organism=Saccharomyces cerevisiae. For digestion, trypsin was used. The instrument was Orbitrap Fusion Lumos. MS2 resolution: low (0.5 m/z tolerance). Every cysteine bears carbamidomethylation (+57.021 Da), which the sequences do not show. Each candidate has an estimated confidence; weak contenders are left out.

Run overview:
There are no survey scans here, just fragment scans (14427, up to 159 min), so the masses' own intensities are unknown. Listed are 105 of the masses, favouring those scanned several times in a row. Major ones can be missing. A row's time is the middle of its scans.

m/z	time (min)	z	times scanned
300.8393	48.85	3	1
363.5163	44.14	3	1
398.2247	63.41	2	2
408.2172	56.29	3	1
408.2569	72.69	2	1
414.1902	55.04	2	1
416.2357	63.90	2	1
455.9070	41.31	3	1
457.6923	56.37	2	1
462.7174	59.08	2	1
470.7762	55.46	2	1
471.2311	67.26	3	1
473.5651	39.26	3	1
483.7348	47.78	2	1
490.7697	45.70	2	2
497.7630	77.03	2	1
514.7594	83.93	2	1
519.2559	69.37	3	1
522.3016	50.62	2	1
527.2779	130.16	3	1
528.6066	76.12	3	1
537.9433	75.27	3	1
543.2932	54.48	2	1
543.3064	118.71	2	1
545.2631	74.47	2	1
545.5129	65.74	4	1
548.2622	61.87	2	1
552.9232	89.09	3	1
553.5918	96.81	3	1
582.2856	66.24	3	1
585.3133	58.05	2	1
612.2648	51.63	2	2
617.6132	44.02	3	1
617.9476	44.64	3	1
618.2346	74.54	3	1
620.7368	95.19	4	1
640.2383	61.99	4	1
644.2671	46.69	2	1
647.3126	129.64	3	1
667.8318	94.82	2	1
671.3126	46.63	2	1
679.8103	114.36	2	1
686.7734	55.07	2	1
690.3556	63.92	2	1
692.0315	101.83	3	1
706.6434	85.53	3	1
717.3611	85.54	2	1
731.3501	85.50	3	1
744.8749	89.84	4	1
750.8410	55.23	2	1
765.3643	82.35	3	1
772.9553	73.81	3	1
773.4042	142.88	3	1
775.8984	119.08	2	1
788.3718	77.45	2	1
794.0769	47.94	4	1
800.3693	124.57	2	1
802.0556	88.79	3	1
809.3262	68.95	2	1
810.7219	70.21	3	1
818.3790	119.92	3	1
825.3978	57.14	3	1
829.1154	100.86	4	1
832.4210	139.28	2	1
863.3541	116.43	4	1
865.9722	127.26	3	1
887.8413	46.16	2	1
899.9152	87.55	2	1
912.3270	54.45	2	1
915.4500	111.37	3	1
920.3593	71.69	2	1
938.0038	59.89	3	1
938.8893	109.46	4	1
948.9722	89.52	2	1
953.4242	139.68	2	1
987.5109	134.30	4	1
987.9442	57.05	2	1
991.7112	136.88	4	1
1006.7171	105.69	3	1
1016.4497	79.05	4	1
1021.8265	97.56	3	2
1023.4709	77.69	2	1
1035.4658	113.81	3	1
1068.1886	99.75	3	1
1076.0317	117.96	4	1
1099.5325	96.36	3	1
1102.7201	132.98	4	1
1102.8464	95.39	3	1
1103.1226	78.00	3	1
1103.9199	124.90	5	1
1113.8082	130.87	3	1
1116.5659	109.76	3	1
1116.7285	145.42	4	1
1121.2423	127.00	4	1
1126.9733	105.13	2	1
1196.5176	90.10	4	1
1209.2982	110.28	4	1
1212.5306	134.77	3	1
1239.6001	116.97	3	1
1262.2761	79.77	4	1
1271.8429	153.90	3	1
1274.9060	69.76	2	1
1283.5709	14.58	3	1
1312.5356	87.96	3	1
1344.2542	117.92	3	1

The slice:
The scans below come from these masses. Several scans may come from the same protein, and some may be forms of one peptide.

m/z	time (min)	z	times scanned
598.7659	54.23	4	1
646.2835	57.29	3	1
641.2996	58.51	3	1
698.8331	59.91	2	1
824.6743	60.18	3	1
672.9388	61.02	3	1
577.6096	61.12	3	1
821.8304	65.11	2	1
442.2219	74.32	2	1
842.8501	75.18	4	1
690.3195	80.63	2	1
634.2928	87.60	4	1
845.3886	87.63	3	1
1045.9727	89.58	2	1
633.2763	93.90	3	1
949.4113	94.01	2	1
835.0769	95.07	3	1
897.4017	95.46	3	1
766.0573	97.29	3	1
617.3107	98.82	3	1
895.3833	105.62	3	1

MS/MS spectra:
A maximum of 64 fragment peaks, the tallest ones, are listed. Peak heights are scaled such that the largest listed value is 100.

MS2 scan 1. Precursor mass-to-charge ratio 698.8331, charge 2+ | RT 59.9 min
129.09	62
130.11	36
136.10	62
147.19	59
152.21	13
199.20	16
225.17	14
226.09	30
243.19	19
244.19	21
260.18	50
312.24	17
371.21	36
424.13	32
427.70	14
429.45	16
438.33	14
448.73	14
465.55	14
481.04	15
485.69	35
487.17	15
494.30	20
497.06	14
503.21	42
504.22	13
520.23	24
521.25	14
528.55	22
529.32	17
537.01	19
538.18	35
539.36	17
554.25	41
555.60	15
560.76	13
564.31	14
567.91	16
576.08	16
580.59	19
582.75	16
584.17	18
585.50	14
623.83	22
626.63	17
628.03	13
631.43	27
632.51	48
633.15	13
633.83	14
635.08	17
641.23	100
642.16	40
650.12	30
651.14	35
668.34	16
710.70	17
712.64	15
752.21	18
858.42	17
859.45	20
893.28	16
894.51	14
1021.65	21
Top candidate: QNS(+79.97)ENIKNELK
Certainty: 99%
Not ruled out: nothing close
From: Vacuolar protein sorting-associated protein IST1 (IST1, P53843)
Labelled peaks: y1-H2O 129.09, y1 147.19, b2-H2O 225.17, b2-NH3 226.09, b2 243.19, y2 260.18, b3-H3PO4 312.24, y8 2+ 494.30, y4 503.21, y4 isotope 504.22, y5 631.43, y10 2+ or b5-H2O 635.08, precursor-H3PO4 2+ 650.12, b6-H3PO4 668.34, y7 858.42

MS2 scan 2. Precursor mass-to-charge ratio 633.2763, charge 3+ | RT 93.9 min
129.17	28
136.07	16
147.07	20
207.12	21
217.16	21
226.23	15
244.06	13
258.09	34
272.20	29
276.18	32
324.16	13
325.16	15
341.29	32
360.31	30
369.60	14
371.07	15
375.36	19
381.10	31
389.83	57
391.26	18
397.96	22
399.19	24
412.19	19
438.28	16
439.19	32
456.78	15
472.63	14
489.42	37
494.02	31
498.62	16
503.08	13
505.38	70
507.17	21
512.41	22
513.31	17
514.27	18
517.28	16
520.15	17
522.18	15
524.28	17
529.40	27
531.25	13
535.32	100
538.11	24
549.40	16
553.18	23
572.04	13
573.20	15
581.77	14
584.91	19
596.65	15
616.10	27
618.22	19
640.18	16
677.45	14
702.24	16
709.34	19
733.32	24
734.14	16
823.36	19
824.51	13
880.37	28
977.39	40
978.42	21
Top candidate: HSSSLQS(+79.97)NPFDINDEK
Certainty: 90%
Not ruled out: HS(+79.97)SSLQSNPFDINDEK, 5%
The doubt is over which residue is modified.
From: Vacuolar membrane protein YNL058C (YNL058C, P53947) (or a close relative)
Labelled peaks, assuming the first: y1-H2O 129.17, y1 147.07, b2-H2O 207.12, y2 276.18, b4-H2O 381.10, y3 391.26, b4 399.19, b8-H3PO4 2+ 412.19, y8 2+ 489.42, y4 505.38, b5 512.41, y5 618.22, b6 640.18, b7-H3PO4 709.34, y6 733.32, b8-H3PO4 823.36, y7 880.37, y8 977.39, y8 isotope 978.42

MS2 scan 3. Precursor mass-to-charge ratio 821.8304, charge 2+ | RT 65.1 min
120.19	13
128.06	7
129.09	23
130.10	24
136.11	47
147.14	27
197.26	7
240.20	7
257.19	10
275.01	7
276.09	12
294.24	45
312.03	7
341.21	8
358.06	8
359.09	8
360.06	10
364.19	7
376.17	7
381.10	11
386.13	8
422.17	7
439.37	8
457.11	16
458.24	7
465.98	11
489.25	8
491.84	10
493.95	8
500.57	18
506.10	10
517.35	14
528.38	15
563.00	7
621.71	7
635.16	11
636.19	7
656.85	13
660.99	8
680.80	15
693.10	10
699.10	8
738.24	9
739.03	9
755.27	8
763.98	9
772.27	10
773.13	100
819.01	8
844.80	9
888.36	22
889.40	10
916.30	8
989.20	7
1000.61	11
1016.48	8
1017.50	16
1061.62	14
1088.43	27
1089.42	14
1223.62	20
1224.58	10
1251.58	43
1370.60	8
Top candidate: S(+79.97)RDGSSSNDEAYFK
Certainty: 35%
Not ruled out: SRDGS(+79.97)SSNDEAYFK, 30%; SRDGSS(+79.97)SNDEAYFK, 20%; SRDGSSS(+79.97)NDEAYFK, 15%
The doubt is over which residue is modified.
From: CDC48-associated ubiquitin-like/zinc finger protein 1 (CUZ1, P53899)
Labelled peaks, assuming the first: imm. F 120.19, y1-H2O 129.09, y1-NH3 130.10, imm. Y 136.11, y1 147.14, y2-H2O 276.09, y2 294.24, b3-H3PO4 341.21, b3-NH3 422.17, b3 or y3-H2O 439.37, y3 457.11, y4 528.38, y13 2+ 738.24, y6-NH3 755.27, y6 772.27, precursor-H3PO4 2+ 773.13, b9-H3PO4 888.36, b9-H3PO4 isotope 889.40, b10-H3PO4 1017.50, b11-H3PO4 1088.43, b11-H3PO4 isotope 1089.42, b12-H3PO4 1251.58

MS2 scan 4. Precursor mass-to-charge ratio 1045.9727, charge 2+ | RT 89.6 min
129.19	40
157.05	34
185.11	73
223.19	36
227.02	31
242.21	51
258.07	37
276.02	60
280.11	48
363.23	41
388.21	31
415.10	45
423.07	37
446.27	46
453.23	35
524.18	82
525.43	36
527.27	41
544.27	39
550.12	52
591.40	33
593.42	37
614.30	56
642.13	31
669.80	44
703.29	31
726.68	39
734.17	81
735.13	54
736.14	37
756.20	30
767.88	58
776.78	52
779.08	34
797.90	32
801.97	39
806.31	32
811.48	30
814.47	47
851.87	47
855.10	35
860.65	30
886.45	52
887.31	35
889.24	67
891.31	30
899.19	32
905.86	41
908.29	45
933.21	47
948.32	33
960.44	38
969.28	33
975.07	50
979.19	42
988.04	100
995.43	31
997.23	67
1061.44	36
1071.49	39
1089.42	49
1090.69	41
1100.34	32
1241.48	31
Top candidate: KGDEESGADTVTS(+79.97)PITFEK
Certainty: 85%
Not ruled out: nothing close
From: Glutamine sensor PIB2 (PIB2, P53191)
Labelled peaks: y2 276.02, y3 423.07, y4 524.18, b7 703.29, y6 734.17, b8-H2O 756.20, b9 889.24, precursor-H3PO4 2+ 997.23, b11 1089.42

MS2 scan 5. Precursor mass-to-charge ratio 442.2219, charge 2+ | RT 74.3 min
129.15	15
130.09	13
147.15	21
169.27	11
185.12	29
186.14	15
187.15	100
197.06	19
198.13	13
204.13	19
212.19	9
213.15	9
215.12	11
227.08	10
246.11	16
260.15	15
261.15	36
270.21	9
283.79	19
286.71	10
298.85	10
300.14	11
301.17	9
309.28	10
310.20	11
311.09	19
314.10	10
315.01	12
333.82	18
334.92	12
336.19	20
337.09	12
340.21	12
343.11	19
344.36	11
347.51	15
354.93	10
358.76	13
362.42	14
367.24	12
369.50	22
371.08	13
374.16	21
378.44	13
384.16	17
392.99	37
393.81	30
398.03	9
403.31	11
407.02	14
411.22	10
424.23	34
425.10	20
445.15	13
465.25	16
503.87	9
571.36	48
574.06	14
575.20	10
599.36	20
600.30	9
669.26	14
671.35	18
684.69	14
Top candidate: TLS(+79.97)QIGGK
Certainty: 95%
Not ruled out: nothing close
From: 1,3-beta-glucan synthase component FKS1 (FKS1, P38631)
Labelled peaks: y1 147.15, a2 187.15, b2-H2O 197.06, y2 204.13, b2 215.12, y3 261.15, y4 374.16, precursor-H3PO4 2+ 392.99, y6-H3PO4 571.36, y6 669.26

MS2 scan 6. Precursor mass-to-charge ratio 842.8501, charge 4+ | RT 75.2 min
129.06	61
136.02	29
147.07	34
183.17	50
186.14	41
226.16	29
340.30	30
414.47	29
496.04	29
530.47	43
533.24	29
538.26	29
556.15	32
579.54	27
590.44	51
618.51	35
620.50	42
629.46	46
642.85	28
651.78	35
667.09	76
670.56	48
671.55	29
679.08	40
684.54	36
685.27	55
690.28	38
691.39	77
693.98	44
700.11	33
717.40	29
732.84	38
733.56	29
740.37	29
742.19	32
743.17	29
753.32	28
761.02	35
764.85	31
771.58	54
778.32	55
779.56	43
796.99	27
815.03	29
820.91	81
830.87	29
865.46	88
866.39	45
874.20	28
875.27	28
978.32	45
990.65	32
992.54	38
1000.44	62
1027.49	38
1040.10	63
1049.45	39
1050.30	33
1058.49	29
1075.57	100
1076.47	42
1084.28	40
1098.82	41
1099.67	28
Top candidate: DFRHS(+79.97)DSYS(+79.97)ENETNHTNVPISSTGGTNNK
Certainty: 20%
Not ruled out: DFRHSDS(+79.97)YS(+79.97)ENETNHTNVPISSTGGTNNK, 20%; DFRHS(+79.97)DS(+79.97)YSENETNHTNVPISSTGGTNNK, 15%; DFRHS(+79.97)DSY(+79.97)SENETNHTNVPISSTGGTNNK, 10%
The doubt is over which residue is modified.
From: Transposon Ty1-DR6 Gag-Pol polyprotein (TY1B-DR6, P0C2I3) (or a close relative), if the peptide is right
Labelled peaks, assuming the first: y1-H2O 129.06, imm. Y 136.02, y1 147.07, b7-H3PO4 2+ 414.47, b8-H3PO4 2+ 496.04, y5 533.24, b4-H2O or y11 2+ 538.26, b4 556.15, b9-H3PO4 2+ 579.54, y6 590.44, y7 691.39, b6-H3PO4 740.37, y8 778.32, y16 2+ 820.91, y9 865.46, y9 isotope 866.39, b15 2+ 990.65, y11-NH3 1058.49, y11 1075.57, y11 isotope 1076.47

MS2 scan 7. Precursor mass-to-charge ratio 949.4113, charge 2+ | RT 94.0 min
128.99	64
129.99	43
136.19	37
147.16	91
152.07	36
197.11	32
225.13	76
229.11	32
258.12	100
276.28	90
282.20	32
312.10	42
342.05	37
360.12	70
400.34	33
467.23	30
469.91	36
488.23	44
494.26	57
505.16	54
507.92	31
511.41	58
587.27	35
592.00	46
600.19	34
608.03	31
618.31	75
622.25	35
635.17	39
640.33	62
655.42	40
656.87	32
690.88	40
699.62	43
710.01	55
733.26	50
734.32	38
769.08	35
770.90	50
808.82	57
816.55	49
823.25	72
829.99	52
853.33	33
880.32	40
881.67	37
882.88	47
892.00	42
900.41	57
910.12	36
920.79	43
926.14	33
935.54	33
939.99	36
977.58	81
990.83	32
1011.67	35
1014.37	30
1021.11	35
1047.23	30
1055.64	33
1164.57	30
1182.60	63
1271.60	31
The same neutral mass as scan 2, at another charge and at about the same time. Shared peaks include that scan's b6, y1, y2, y4, y5, y6, y7 and y8.
Top candidate: HSSSLQS(+79.97)NPFDINDEK
Certainty: 75%
Not ruled out: HSSS(+79.97)LQSNPFDINDEK, 20%
The doubt is over which residue is modified.
From: Vacuolar membrane protein YNL058C (YNL058C, P53947) (or a close relative)
Labelled peaks, assuming the first: y1 147.16, a2 197.11, b2 225.13, y2 276.28, b3 312.10, b5-H2O 494.26, y4 505.16, b11-H3PO4 2+ 592.00, y5 618.31, b6 640.33, y6 733.26, y7 880.32, precursor-H3PO4 2+ 900.41, y8 977.58, b11-H3PO4 1182.60

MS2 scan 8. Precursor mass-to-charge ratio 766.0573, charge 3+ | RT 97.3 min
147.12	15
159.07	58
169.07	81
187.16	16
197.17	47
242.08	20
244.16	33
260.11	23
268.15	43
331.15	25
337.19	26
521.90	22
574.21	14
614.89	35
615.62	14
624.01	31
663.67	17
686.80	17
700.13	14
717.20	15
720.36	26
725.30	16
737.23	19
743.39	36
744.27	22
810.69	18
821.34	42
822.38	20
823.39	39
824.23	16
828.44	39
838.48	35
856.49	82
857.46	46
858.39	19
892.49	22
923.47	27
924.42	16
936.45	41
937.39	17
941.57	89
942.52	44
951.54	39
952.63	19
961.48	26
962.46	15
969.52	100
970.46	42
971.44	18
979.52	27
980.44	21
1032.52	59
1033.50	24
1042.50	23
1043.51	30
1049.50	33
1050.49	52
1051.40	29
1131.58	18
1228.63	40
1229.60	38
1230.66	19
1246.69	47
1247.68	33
Top candidate: RNQSS(+79.97)LGLIPVASATSNTSSPK selected as M+1
Certainty: 55%
Not ruled out: RNQS(+79.97)SLGLIPVASATSNTSSPK selected as M+1, 40%
The doubt is over which residue is modified.
From: Vacuolar membrane protein YNL058C (YNL058C, P53947) (or a close relative)
Labelled peaks, assuming the first: y1 147.12, y2 244.16, y5 2+ 260.11, y3 331.15, b11-H3PO4 2+ or b10 2+ 574.21, y13 2+ 624.01, y7 720.36, b7-H3PO4 725.30, y15 2+ 737.23, y8 821.34, y8 isotope 822.38, b7 823.39, b7 isotope 824.23, b8-H3PO4 838.48, y18-H3PO4 2+ 856.49, y9 892.49, b8 936.45, b8 isotope 937.39, b9-H3PO4 951.54, b9-H3PO4 isotope 952.63, y10-H2O 961.48, y10 979.52, y10 isotope 980.44, b9 1049.50, y11 1050.49, y11 isotope 1051.40, y12-H2O 1131.58, y13 1246.69, y13 isotope 1247.68

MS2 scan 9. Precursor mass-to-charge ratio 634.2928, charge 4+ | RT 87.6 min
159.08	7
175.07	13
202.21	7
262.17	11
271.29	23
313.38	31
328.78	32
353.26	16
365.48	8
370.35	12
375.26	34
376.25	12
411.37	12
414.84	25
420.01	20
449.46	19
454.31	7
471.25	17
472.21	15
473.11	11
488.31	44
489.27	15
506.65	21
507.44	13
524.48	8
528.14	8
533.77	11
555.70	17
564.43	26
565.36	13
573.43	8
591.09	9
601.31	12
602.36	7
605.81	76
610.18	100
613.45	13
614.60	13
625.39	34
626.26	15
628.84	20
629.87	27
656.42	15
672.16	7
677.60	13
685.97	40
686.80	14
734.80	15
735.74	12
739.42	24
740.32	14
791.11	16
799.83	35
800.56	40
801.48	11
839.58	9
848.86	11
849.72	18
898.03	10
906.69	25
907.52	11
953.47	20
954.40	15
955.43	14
Top candidate: RRLDDGDS(+79.97)DDENLDVNHIISR
Certainty: 99%
Not ruled out: nothing close
From: RNA polymerase II-associated protein 1 (PAF1, P38351)
Labelled peaks: y1 175.07, y2 262.17, b4 2+ 271.29, y5 2+ or b2 313.38, b5 2+ 328.78, y6 2+ 370.35, y3 375.26, y3 isotope 376.25, b7 2+ 414.84, b8-H3PO4 2+ 449.46, y4-NH3 471.25, y4 488.31, y4 isotope 489.27, y9 2+ or b14-H3PO4 3+ 533.77, b9 2+ 555.70, b10-H3PO4 2+ 564.43, y10 2+ 591.09, precursor-H3PO4 4+ 610.18, b10 2+ 613.45, y5 625.39, y5 isotope 626.26, b11-H3PO4 2+ 628.84, precursor-H2O 4+ 629.87, b5 656.42, b12-H3PO4 2+ 685.97, b12 2+ 734.80, y6 739.42, y6 isotope 740.32, b14-H3PO4 2+ 799.83, b14 2+ 848.86, b16-H3PO4 2+ 906.69, y8 953.47, y8 isotope 954.40

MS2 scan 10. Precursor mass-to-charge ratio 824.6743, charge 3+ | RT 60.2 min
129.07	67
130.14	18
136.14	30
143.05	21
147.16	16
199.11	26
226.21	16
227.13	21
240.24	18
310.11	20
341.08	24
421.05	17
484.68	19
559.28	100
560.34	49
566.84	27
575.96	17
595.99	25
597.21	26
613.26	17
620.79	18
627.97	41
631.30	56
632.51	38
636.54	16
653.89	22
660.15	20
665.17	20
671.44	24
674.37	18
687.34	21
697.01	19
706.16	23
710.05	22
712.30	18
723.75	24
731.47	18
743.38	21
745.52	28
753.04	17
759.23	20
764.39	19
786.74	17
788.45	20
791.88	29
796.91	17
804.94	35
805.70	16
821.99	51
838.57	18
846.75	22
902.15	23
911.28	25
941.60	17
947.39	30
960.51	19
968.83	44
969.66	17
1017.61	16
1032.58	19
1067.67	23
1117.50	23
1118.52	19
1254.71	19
Top candidate: AADT(+79.97)PETS(+79.97)DAVHTEQKPEEEK
Certainty: 90%
Not ruled out: AADT(+79.97)PET(+79.97)SDAVHTEQKPEEEK, 5%
The doubt is over which residue is modified.
From: RNA polymerase II-associated protein 1 (PAF1, P38351)
Labelled peaks, assuming the first: y1-H2O 129.07, b2 143.05, y1 147.16, b4-H3PO4 341.08, b4-H2O 421.05, y9 2+ 559.28, y5-H2O 613.26, y10 2+ 627.97, y5 631.30, b6 665.17, y6 759.23, y14-H3PO4 2+ 804.94, y16 2+ 968.83, y17 2+ 1017.61, y9 1117.50, y9 isotope 1118.52, y10 1254.71

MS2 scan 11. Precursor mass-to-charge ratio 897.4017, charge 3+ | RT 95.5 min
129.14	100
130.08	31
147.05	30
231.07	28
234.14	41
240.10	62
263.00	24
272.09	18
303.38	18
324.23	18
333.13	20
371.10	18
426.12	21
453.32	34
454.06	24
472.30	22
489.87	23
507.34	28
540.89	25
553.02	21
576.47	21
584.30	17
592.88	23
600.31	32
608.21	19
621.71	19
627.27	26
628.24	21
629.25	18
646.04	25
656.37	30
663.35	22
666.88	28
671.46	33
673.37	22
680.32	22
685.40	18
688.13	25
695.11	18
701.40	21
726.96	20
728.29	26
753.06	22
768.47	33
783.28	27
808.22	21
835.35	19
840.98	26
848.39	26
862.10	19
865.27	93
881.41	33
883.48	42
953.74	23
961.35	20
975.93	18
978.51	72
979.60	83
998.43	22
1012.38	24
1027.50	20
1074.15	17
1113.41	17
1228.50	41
Top candidate: RNIS(+79.97)MALDDDDEEKPSWTSSVSK
Certainty: 99%
Not ruled out: nothing close
From: RHO1 GDP-GTP exchange protein 2 (ROM2, P51862)
Labelled peaks: a1 or y1-H2O 129.14, y1 147.05, y2 234.14, y3 333.13, b4-H3PO4 453.32, y9 2+ 489.87, y5 507.34, b5-H3PO4 584.30, b16-H3PO4 3+ 600.31, y6 608.21, b12 2+ 728.29, b7-H3PO4 768.47, y8 881.41, b8-H3PO4 883.48, y9 978.51, b9-H3PO4 998.43, b10-H3PO4 1113.41, b11-H3PO4 1228.50

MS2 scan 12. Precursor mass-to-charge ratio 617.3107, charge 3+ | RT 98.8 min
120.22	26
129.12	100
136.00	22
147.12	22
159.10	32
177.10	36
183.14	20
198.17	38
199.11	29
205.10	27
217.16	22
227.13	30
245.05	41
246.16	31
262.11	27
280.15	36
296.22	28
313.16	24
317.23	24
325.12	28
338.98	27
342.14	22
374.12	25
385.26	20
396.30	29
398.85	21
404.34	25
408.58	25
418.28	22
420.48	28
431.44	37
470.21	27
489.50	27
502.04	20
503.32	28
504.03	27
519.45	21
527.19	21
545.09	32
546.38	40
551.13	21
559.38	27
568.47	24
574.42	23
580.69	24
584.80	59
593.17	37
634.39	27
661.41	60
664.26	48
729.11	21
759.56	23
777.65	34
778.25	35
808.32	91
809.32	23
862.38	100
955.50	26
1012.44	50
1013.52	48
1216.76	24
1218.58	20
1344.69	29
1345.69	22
Top candidate: KS(+79.97)PLQGFGFFSRPSSK
Certainty: 99%
Not ruled out: nothing close
From: RHO1 GDP-GTP exchange protein 2 (ROM2, P51862)
Labelled peaks: imm. F 120.22, y1-H2O 129.12, y1 147.12, b2-H3PO4 198.17, y2-NH3 217.16, b2 296.22, y4 418.28, b10-H3PO4 2+ 546.38, y5 574.42, y10 2+ 580.69, precursor-H3PO4 3+ 584.80, b6-H3PO4 593.17, b5 634.39, y6 661.41, y14 2+ 778.25, y7 808.32, y7 isotope 809.32, y8 955.50, y9 1012.44, y11 1216.76, y12 1344.69, y12 isotope 1345.69

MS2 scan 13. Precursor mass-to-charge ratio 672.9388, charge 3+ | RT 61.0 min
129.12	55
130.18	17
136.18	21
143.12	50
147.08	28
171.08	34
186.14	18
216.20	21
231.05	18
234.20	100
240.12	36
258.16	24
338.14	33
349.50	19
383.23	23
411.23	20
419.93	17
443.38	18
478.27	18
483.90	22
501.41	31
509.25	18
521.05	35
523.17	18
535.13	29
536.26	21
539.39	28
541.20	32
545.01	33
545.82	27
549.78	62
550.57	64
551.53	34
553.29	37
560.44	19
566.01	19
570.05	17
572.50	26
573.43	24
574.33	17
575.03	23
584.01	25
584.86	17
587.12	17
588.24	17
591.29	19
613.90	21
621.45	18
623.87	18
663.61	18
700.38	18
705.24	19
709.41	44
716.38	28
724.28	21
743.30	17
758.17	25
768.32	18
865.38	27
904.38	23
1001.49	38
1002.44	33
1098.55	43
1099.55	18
Top candidate: AVS(+79.97)PTDST(+79.97)PPSTHTEDSK
Certainty: 85%
Not ruled out: AVS(+79.97)PTDS(+79.97)TPPSTHTEDSK, 10%
The doubt is over which residue is modified.
From: Transposon Ty1-DR6 Gag-Pol polyprotein (TY1B-DR6, P0C2I3) (or a close relative)
Labelled peaks, assuming the first: y1-H2O 129.12, a2 143.12, y1 147.08, b2 171.08, y2-H2O 216.20, y2 234.20, b3-H3PO4 240.12, b3 338.14, y4 478.27, y9 2+ 501.41, y10 2+ 549.78, b6-H3PO4 553.29, y11-H3PO4 2+ 591.29, y6 716.38, y8 904.38, y9 1001.49, y10 1098.55, y10 isotope 1099.55

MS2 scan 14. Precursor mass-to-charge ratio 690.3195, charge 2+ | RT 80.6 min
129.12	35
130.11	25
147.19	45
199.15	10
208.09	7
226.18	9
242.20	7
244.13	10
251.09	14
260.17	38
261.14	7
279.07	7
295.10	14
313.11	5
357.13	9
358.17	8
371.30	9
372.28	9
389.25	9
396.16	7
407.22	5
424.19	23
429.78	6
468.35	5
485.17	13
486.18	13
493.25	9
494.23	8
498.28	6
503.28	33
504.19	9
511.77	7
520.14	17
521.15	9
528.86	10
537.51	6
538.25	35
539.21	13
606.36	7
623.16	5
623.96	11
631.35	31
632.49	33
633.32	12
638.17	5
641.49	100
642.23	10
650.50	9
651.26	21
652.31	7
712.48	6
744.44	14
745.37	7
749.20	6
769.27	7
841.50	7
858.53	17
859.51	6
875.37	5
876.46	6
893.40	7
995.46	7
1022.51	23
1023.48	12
Relative to scan 1, this peptide measures about 17.03 Da lighter. Shared peaks include scan 1's y1, y2, y4, y5 and y7. Moved by the same mass: scan 1's b2 to 226.18.
Top candidate: (-17.03)-QNS(+79.97)ENIKNELK
Certainty: 99%
Not ruled out: nothing close
From: Vacuolar protein sorting-associated protein IST1 (IST1, P53843)
Labelled peaks: y1-H2O 129.12, y1 147.19, b2-H2O 208.09, b2 226.18, y2-H2O 242.20, y2 260.17, b3-H3PO4 295.10, y3-H2O 371.30, y3-NH3 372.28, y3 389.25, b4-H3PO4 424.19, y7 2+ 429.78, y4-H2O or y8-H2O 2+ 485.17, y4-NH3 486.18, y4 503.28, b9-H3PO4 2+ 511.77, y9-H3PO4 2+ 528.86, b5-H3PO4 538.25, b5-H3PO4 isotope 539.21, y5 631.35, precursor-H3PO4 2+ 641.49, b6-H3PO4 651.26, b6-H3PO4 isotope 652.31, y6 744.44, y6 isotope 745.37, b6 749.20, y7-NH3 841.50, y7 858.53, y7 isotope 859.51, b8-H3PO4 893.40, b9-H3PO4 1022.51, b9-H3PO4 isotope 1023.48

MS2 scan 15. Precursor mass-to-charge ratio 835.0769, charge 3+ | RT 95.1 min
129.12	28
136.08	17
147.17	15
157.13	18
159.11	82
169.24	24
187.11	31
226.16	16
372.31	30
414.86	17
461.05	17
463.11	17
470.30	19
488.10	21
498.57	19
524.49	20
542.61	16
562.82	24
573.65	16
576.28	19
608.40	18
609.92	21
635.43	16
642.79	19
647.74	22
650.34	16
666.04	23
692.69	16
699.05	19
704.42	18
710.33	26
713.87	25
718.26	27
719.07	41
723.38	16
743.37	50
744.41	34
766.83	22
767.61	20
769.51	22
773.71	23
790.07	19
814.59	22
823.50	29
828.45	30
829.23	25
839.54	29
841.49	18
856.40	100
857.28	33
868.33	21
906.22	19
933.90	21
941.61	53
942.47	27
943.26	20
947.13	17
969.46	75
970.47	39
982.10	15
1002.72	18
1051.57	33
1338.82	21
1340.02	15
Top candidate: RNQSSLGLIPVASATSNTS(+79.97)S(+79.97)PKK
Certainty: 45%
Not ruled out: RNQSSLGLIPVASATSNT(+79.97)SS(+79.97)PKK, 10%; RNQSSLGLIPVAS(+79.97)ATSNTSS(+79.97)PKK, 10%; RNQSSLGLIPVASATS(+79.97)NTSS(+79.97)PKK, 5%
The doubt is over which residue is modified.
From: Vacuolar membrane protein YNL058C (YNL058C, P53947) (or a close relative), if the peptide is right
Labelled peaks, assuming the first: a1 or y1-H2O 129.12, b2 2+ 136.08, y1 147.17, y3 2+ 187.11, y3 372.31, b12-H2O 2+ 609.92, y13 2+ or y14-H3PO4 2+ 719.07, b7 743.37, a8 828.45, b8 856.40, b8 isotope 857.28, b19-H3PO4 2+ 933.90, b9 969.46, b9 isotope 970.47

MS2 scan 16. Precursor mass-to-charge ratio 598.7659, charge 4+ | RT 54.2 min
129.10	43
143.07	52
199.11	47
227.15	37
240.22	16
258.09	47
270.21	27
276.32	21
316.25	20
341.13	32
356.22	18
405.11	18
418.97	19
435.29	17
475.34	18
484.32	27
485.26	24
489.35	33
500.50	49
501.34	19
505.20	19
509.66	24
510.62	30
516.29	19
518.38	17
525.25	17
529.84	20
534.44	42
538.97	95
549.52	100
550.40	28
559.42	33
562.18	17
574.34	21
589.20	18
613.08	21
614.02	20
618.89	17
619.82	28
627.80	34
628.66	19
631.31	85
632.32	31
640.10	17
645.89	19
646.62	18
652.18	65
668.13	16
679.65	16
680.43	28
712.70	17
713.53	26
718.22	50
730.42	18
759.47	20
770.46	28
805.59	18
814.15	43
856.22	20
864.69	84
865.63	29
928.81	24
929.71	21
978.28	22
Relative to scan 10, this peptide measures about 79.97 Da lighter. Shared peaks include that scan's b2, y5, y6, y9 2+ and y10 2+. Shifted by that mass, divided by the ion's charge: scan 10's y16 2+ to 928.81.
Top candidate: AADT(+79.97)PETSDAVHTEQKPEEEK
Certainty: 95%
Not ruled out: nothing close
From: RNA polymerase II-associated protein 1 (PAF1, P38351)
Labelled peaks: y1-H2O 129.10, b2 143.07, b3 258.09, y2 276.32, y5 2+ 316.25, b4-H3PO4 341.13, y3 405.11, y4-H2O 516.29, y4 534.44, y9 2+ 559.42, precursor-H3PO4 4+ 574.34, b12-H3PO4 2+ 589.20, y10 2+ 627.80, y5 631.31, y5 isotope 632.32, b13-H3PO4 2+ 640.10, y17 3+ 652.18, y18 3+ or y12 2+ 712.70, y6 759.47, y13 2+ 770.46, y14 2+ 814.15, y15 2+ 864.69, y16 2+ 928.81

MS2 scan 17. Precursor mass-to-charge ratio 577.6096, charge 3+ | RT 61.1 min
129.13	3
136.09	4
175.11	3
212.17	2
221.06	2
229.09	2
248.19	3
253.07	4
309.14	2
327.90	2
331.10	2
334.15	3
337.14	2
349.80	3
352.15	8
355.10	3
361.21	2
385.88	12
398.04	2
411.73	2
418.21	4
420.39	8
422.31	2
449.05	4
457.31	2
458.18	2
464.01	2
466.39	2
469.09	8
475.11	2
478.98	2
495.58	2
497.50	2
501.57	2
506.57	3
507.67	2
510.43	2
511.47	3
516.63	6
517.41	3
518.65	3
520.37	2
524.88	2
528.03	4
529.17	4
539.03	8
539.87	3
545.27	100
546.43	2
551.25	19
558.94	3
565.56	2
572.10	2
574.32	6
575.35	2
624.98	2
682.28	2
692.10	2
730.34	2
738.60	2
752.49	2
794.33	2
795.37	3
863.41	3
Top candidate: LDRNRDS(+79.97)GYGVSVGR
Certainty: 99%
Not ruled out: nothing close
From: Aspartate-semialdehyde dehydrogenase (HOM2, P13663)
Labelled peaks: imm. Y 136.09, y1 175.11, b6 2+ 385.88, y4 418.21, b7-H3PO4 2+ 420.39, precursor-H3PO4 3+ 545.27, b10-H3PO4 2+ 558.94, y6 574.32, y6 isotope 575.35, y8 794.33, y9-H3PO4 863.41

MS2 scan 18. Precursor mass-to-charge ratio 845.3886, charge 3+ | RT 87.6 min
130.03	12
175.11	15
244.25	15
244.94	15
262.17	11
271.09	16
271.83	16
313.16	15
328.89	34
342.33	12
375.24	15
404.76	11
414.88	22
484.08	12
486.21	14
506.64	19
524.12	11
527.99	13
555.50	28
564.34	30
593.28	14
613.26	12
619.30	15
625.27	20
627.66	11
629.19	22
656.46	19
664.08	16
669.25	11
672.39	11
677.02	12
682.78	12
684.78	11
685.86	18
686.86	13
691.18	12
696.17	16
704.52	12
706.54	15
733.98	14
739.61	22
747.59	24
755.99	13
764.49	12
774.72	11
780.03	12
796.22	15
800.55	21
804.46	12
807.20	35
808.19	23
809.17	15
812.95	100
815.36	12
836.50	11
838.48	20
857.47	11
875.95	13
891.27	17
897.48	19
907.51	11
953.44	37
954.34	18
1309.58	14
Same neutral mass as scan 9, in a different charge state and at about the same time. Recurring here: scan 9's b7 2+, b10 2+, y1, y2, y3, y5, y6 and y8.
Top candidate: RRLDDGDS(+79.97)DDENLDVNHIISR
Certainty: 99%
Not ruled out: nothing close
From: RNA polymerase II-associated protein 1 (PAF1, P38351)
Labelled peaks: y1 175.11, y2 262.17, b4 2+ 271.09, b2 313.16, b5 2+ 328.89, y3 375.24, b7 2+ 414.88, b9-H3PO4 2+ 506.64, b10-H3PO4 2+ 564.34, b10 2+ 613.26, y5 625.27, b5 656.46, b12-H3PO4 2+ 685.86, y6 739.61, precursor-H3PO4 3+ 812.95, y7 838.48, b8-H3PO4 897.48, y8 953.44, y8 isotope 954.34, y11 1309.58

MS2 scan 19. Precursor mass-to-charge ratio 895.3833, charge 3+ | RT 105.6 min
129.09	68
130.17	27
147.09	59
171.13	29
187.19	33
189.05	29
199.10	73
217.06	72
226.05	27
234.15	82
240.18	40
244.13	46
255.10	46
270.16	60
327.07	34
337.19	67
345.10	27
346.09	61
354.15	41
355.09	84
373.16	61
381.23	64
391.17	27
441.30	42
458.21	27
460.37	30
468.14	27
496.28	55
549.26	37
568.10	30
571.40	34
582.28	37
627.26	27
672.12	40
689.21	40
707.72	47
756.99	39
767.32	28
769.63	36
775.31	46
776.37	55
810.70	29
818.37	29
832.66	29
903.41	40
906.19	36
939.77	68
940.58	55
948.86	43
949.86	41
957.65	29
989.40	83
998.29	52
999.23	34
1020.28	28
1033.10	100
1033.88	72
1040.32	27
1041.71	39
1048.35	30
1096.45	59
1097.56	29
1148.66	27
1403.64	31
Top candidate: ESEGDSKTEGSEQEGEN(+0.98)EKDEEIK
Certainty: 25%
Not ruled out: ESEGDSKTEGSEQ(+0.98)EGENEKDEEIK, 15%
The doubt is over which residue is modified.
From: RNA polymerase II-associated protein 1 (PAF1, P38351), if the peptide is right
Labelled peaks, assuming the first: y1-H2O 129.09, y1 147.09, a2 189.05, b2 217.06, b3 346.09, y9 2+ 568.10, y14 2+ 832.66, b10 1020.28, y18 2+ 1040.32, b21 2+ 1148.66

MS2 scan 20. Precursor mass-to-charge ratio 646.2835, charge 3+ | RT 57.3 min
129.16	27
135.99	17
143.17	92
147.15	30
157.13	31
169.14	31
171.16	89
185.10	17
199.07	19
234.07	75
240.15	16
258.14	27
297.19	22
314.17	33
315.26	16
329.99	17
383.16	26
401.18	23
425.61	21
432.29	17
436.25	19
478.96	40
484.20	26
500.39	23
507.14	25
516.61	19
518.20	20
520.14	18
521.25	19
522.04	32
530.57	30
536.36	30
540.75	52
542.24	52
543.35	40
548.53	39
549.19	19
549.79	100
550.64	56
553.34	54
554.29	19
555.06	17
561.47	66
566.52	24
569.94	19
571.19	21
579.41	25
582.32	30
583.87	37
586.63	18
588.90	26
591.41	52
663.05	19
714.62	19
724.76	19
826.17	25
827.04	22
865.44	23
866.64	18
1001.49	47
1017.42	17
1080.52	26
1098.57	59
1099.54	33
Relative to scan 13, this peptide measures about 79.97 Da lighter. The peaks in common include scan 13's b2, y1, y2, y9, y10 and y10 2+.
Top candidate: AVS(+79.97)PTDSTPPSTHTEDSK
Certainty: 55%
Not ruled out: AVSPTDST(+79.97)PPSTHTEDSK, 35%
The doubt is over which residue is modified.
From: Transposon Ty1-DR6 Gag-Pol polyprotein (TY1B-DR6, P0C2I3) (or a close relative)
Labelled peaks, assuming the first: y1-H2O 129.16, a2 143.17, y1 147.15, b2 171.16, y2 234.07, b3-H3PO4 240.15, b5-H2O 518.20, b5 536.36, y10 2+ 549.79, b6-H3PO4 553.34, b6-H3PO4 isotope 554.29, y5 579.41, y9 1001.49, y10-H2O 1080.52, y10 1098.57, y10 isotope 1099.54

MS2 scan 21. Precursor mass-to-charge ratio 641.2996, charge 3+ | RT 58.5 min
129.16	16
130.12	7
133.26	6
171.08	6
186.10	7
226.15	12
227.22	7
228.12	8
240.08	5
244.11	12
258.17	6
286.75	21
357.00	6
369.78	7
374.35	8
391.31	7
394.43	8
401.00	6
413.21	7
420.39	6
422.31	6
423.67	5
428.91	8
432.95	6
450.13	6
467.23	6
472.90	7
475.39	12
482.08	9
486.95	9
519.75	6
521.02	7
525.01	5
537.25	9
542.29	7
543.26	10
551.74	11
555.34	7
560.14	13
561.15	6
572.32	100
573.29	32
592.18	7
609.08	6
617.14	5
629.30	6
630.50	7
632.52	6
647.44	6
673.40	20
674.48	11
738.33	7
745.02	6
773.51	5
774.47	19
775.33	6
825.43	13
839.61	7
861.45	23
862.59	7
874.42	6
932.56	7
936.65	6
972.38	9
Top candidate: KQSS(+79.97)FSTGSASTTPTQAR
Certainty: 30%
Not ruled out: KQSSFS(+79.97)TGSASTTPTQAR, 20%; KQSSFST(+79.97)GSASTTPTQAR, 20%; KQS(+79.97)SFSTGSASTTPTQAR, 15%
The doubt is over which residue is modified.
From: RHO1 GDP-GTP exchange protein 2 (ROM2, P51862)
Labelled peaks, assuming the first: b2 2+ 129.16, y5 2+ 286.75, y3 374.35, b4-H3PO4 413.21, b7 2+ 423.67, y4 475.39, b10-H3PO4 2+ 482.08, b9-H2O 2+ 486.95, y5-NH3 555.34, y5 572.32, y5 isotope 573.29, b6-H3PO4 647.44, y6 673.40, y6 isotope 674.48, y7 774.47, y7 isotope 775.33, b17-H3PO4 2+ 825.43, y8 861.45, y8 isotope 862.59, b17 2+ 874.42, y9 932.56, b9-H2O 972.38

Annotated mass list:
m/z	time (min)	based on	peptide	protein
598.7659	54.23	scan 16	AADT(+79.97)PETSDAVHTEQKPEEEK	PAF1
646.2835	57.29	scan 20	AVS(+79.97)PTDSTPPSTHTEDSK (site uncertain)	TY1B-DR6 (or a close relative)
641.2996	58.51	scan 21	KQSS(+79.97)FSTGSASTTPTQAR (site uncertain)	ROM2
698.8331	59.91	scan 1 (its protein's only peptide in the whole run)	QNS(+79.97)ENIKNELK	IST1 (rests on one peptide)
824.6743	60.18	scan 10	AADT(+79.97)PETS(+79.97)DAVHTEQKPEEEK (site uncertain)	PAF1
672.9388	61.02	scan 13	AVS(+79.97)PTDST(+79.97)PPSTHTEDSK (site uncertain)	TY1B-DR6 (or a close relative)
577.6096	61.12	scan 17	LDRNRDS(+79.97)GYGVSVGR	HOM2
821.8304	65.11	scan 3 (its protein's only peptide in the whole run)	S(+79.97)RDGSSSNDEAYFK (site uncertain)	CUZ1 (rests on one peptide)
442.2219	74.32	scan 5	TLS(+79.97)QIGGK	FKS1
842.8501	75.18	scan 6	DFRHS(+79.97)DSYS(+79.97)ENETNHTNVPISSTGGTNNK (only a guess)	TY1B-DR6 (or a close relative), if the peptide is right
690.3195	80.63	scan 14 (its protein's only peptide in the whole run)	(-17.03)-QNS(+79.97)ENIKNELK	IST1 (rests on one peptide)
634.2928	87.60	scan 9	RRLDDGDS(+79.97)DDENLDVNHIISR	PAF1
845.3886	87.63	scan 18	RRLDDGDS(+79.97)DDENLDVNHIISR	PAF1
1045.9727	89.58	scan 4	KGDEESGADTVTS(+79.97)PITFEK	PIB2
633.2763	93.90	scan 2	HSSSLQS(+79.97)NPFDINDEK (site uncertain)	YNL058C (or a close relative)
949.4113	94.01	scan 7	HSSSLQS(+79.97)NPFDINDEK (site uncertain)	YNL058C (or a close relative)
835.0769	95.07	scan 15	RNQSSLGLIPVASATSNTS(+79.97)S(+79.97)PKK (only a guess)	YNL058C (or a close relative), if the peptide is right
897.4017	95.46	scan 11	RNIS(+79.97)MALDDDDEEKPSWTSSVSK	ROM2
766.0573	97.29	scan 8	RNQSS(+79.97)LGLIPVASATSNTSSPK selected as M+1 (site uncertain)	YNL058C (or a close relative)
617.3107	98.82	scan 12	KS(+79.97)PLQGFGFFSRPSSK	ROM2
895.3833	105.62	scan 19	ESEGDSKTEGSEQEGEN(+0.98)EKDEEIK (only a guess)	PAF1, if the peptide is right

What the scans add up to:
- Scans 2, 7 and 8: 2 peptides of Vacuolar membrane protein YNL058C (YNL058C, P53947). These scans cover residues 142-157 and 273-294 of its 316 residues. Each could also come from a close relative. Scan 15 may belong here too.
- Scans 9, 10, 16 and 18: 2 peptides of RNA polymerase II-associated protein 1 (PAF1, P38351). These scans cover residues 140-160 and 419-439 of its 445 residues. Scan 19 may belong here too.
- Scans 11, 12 and 21: 3 peptides of RHO1 GDP-GTP exchange protein 2 (ROM2, P51862). These scans cover residues 204-237 and 625-647 of its 1356 residues.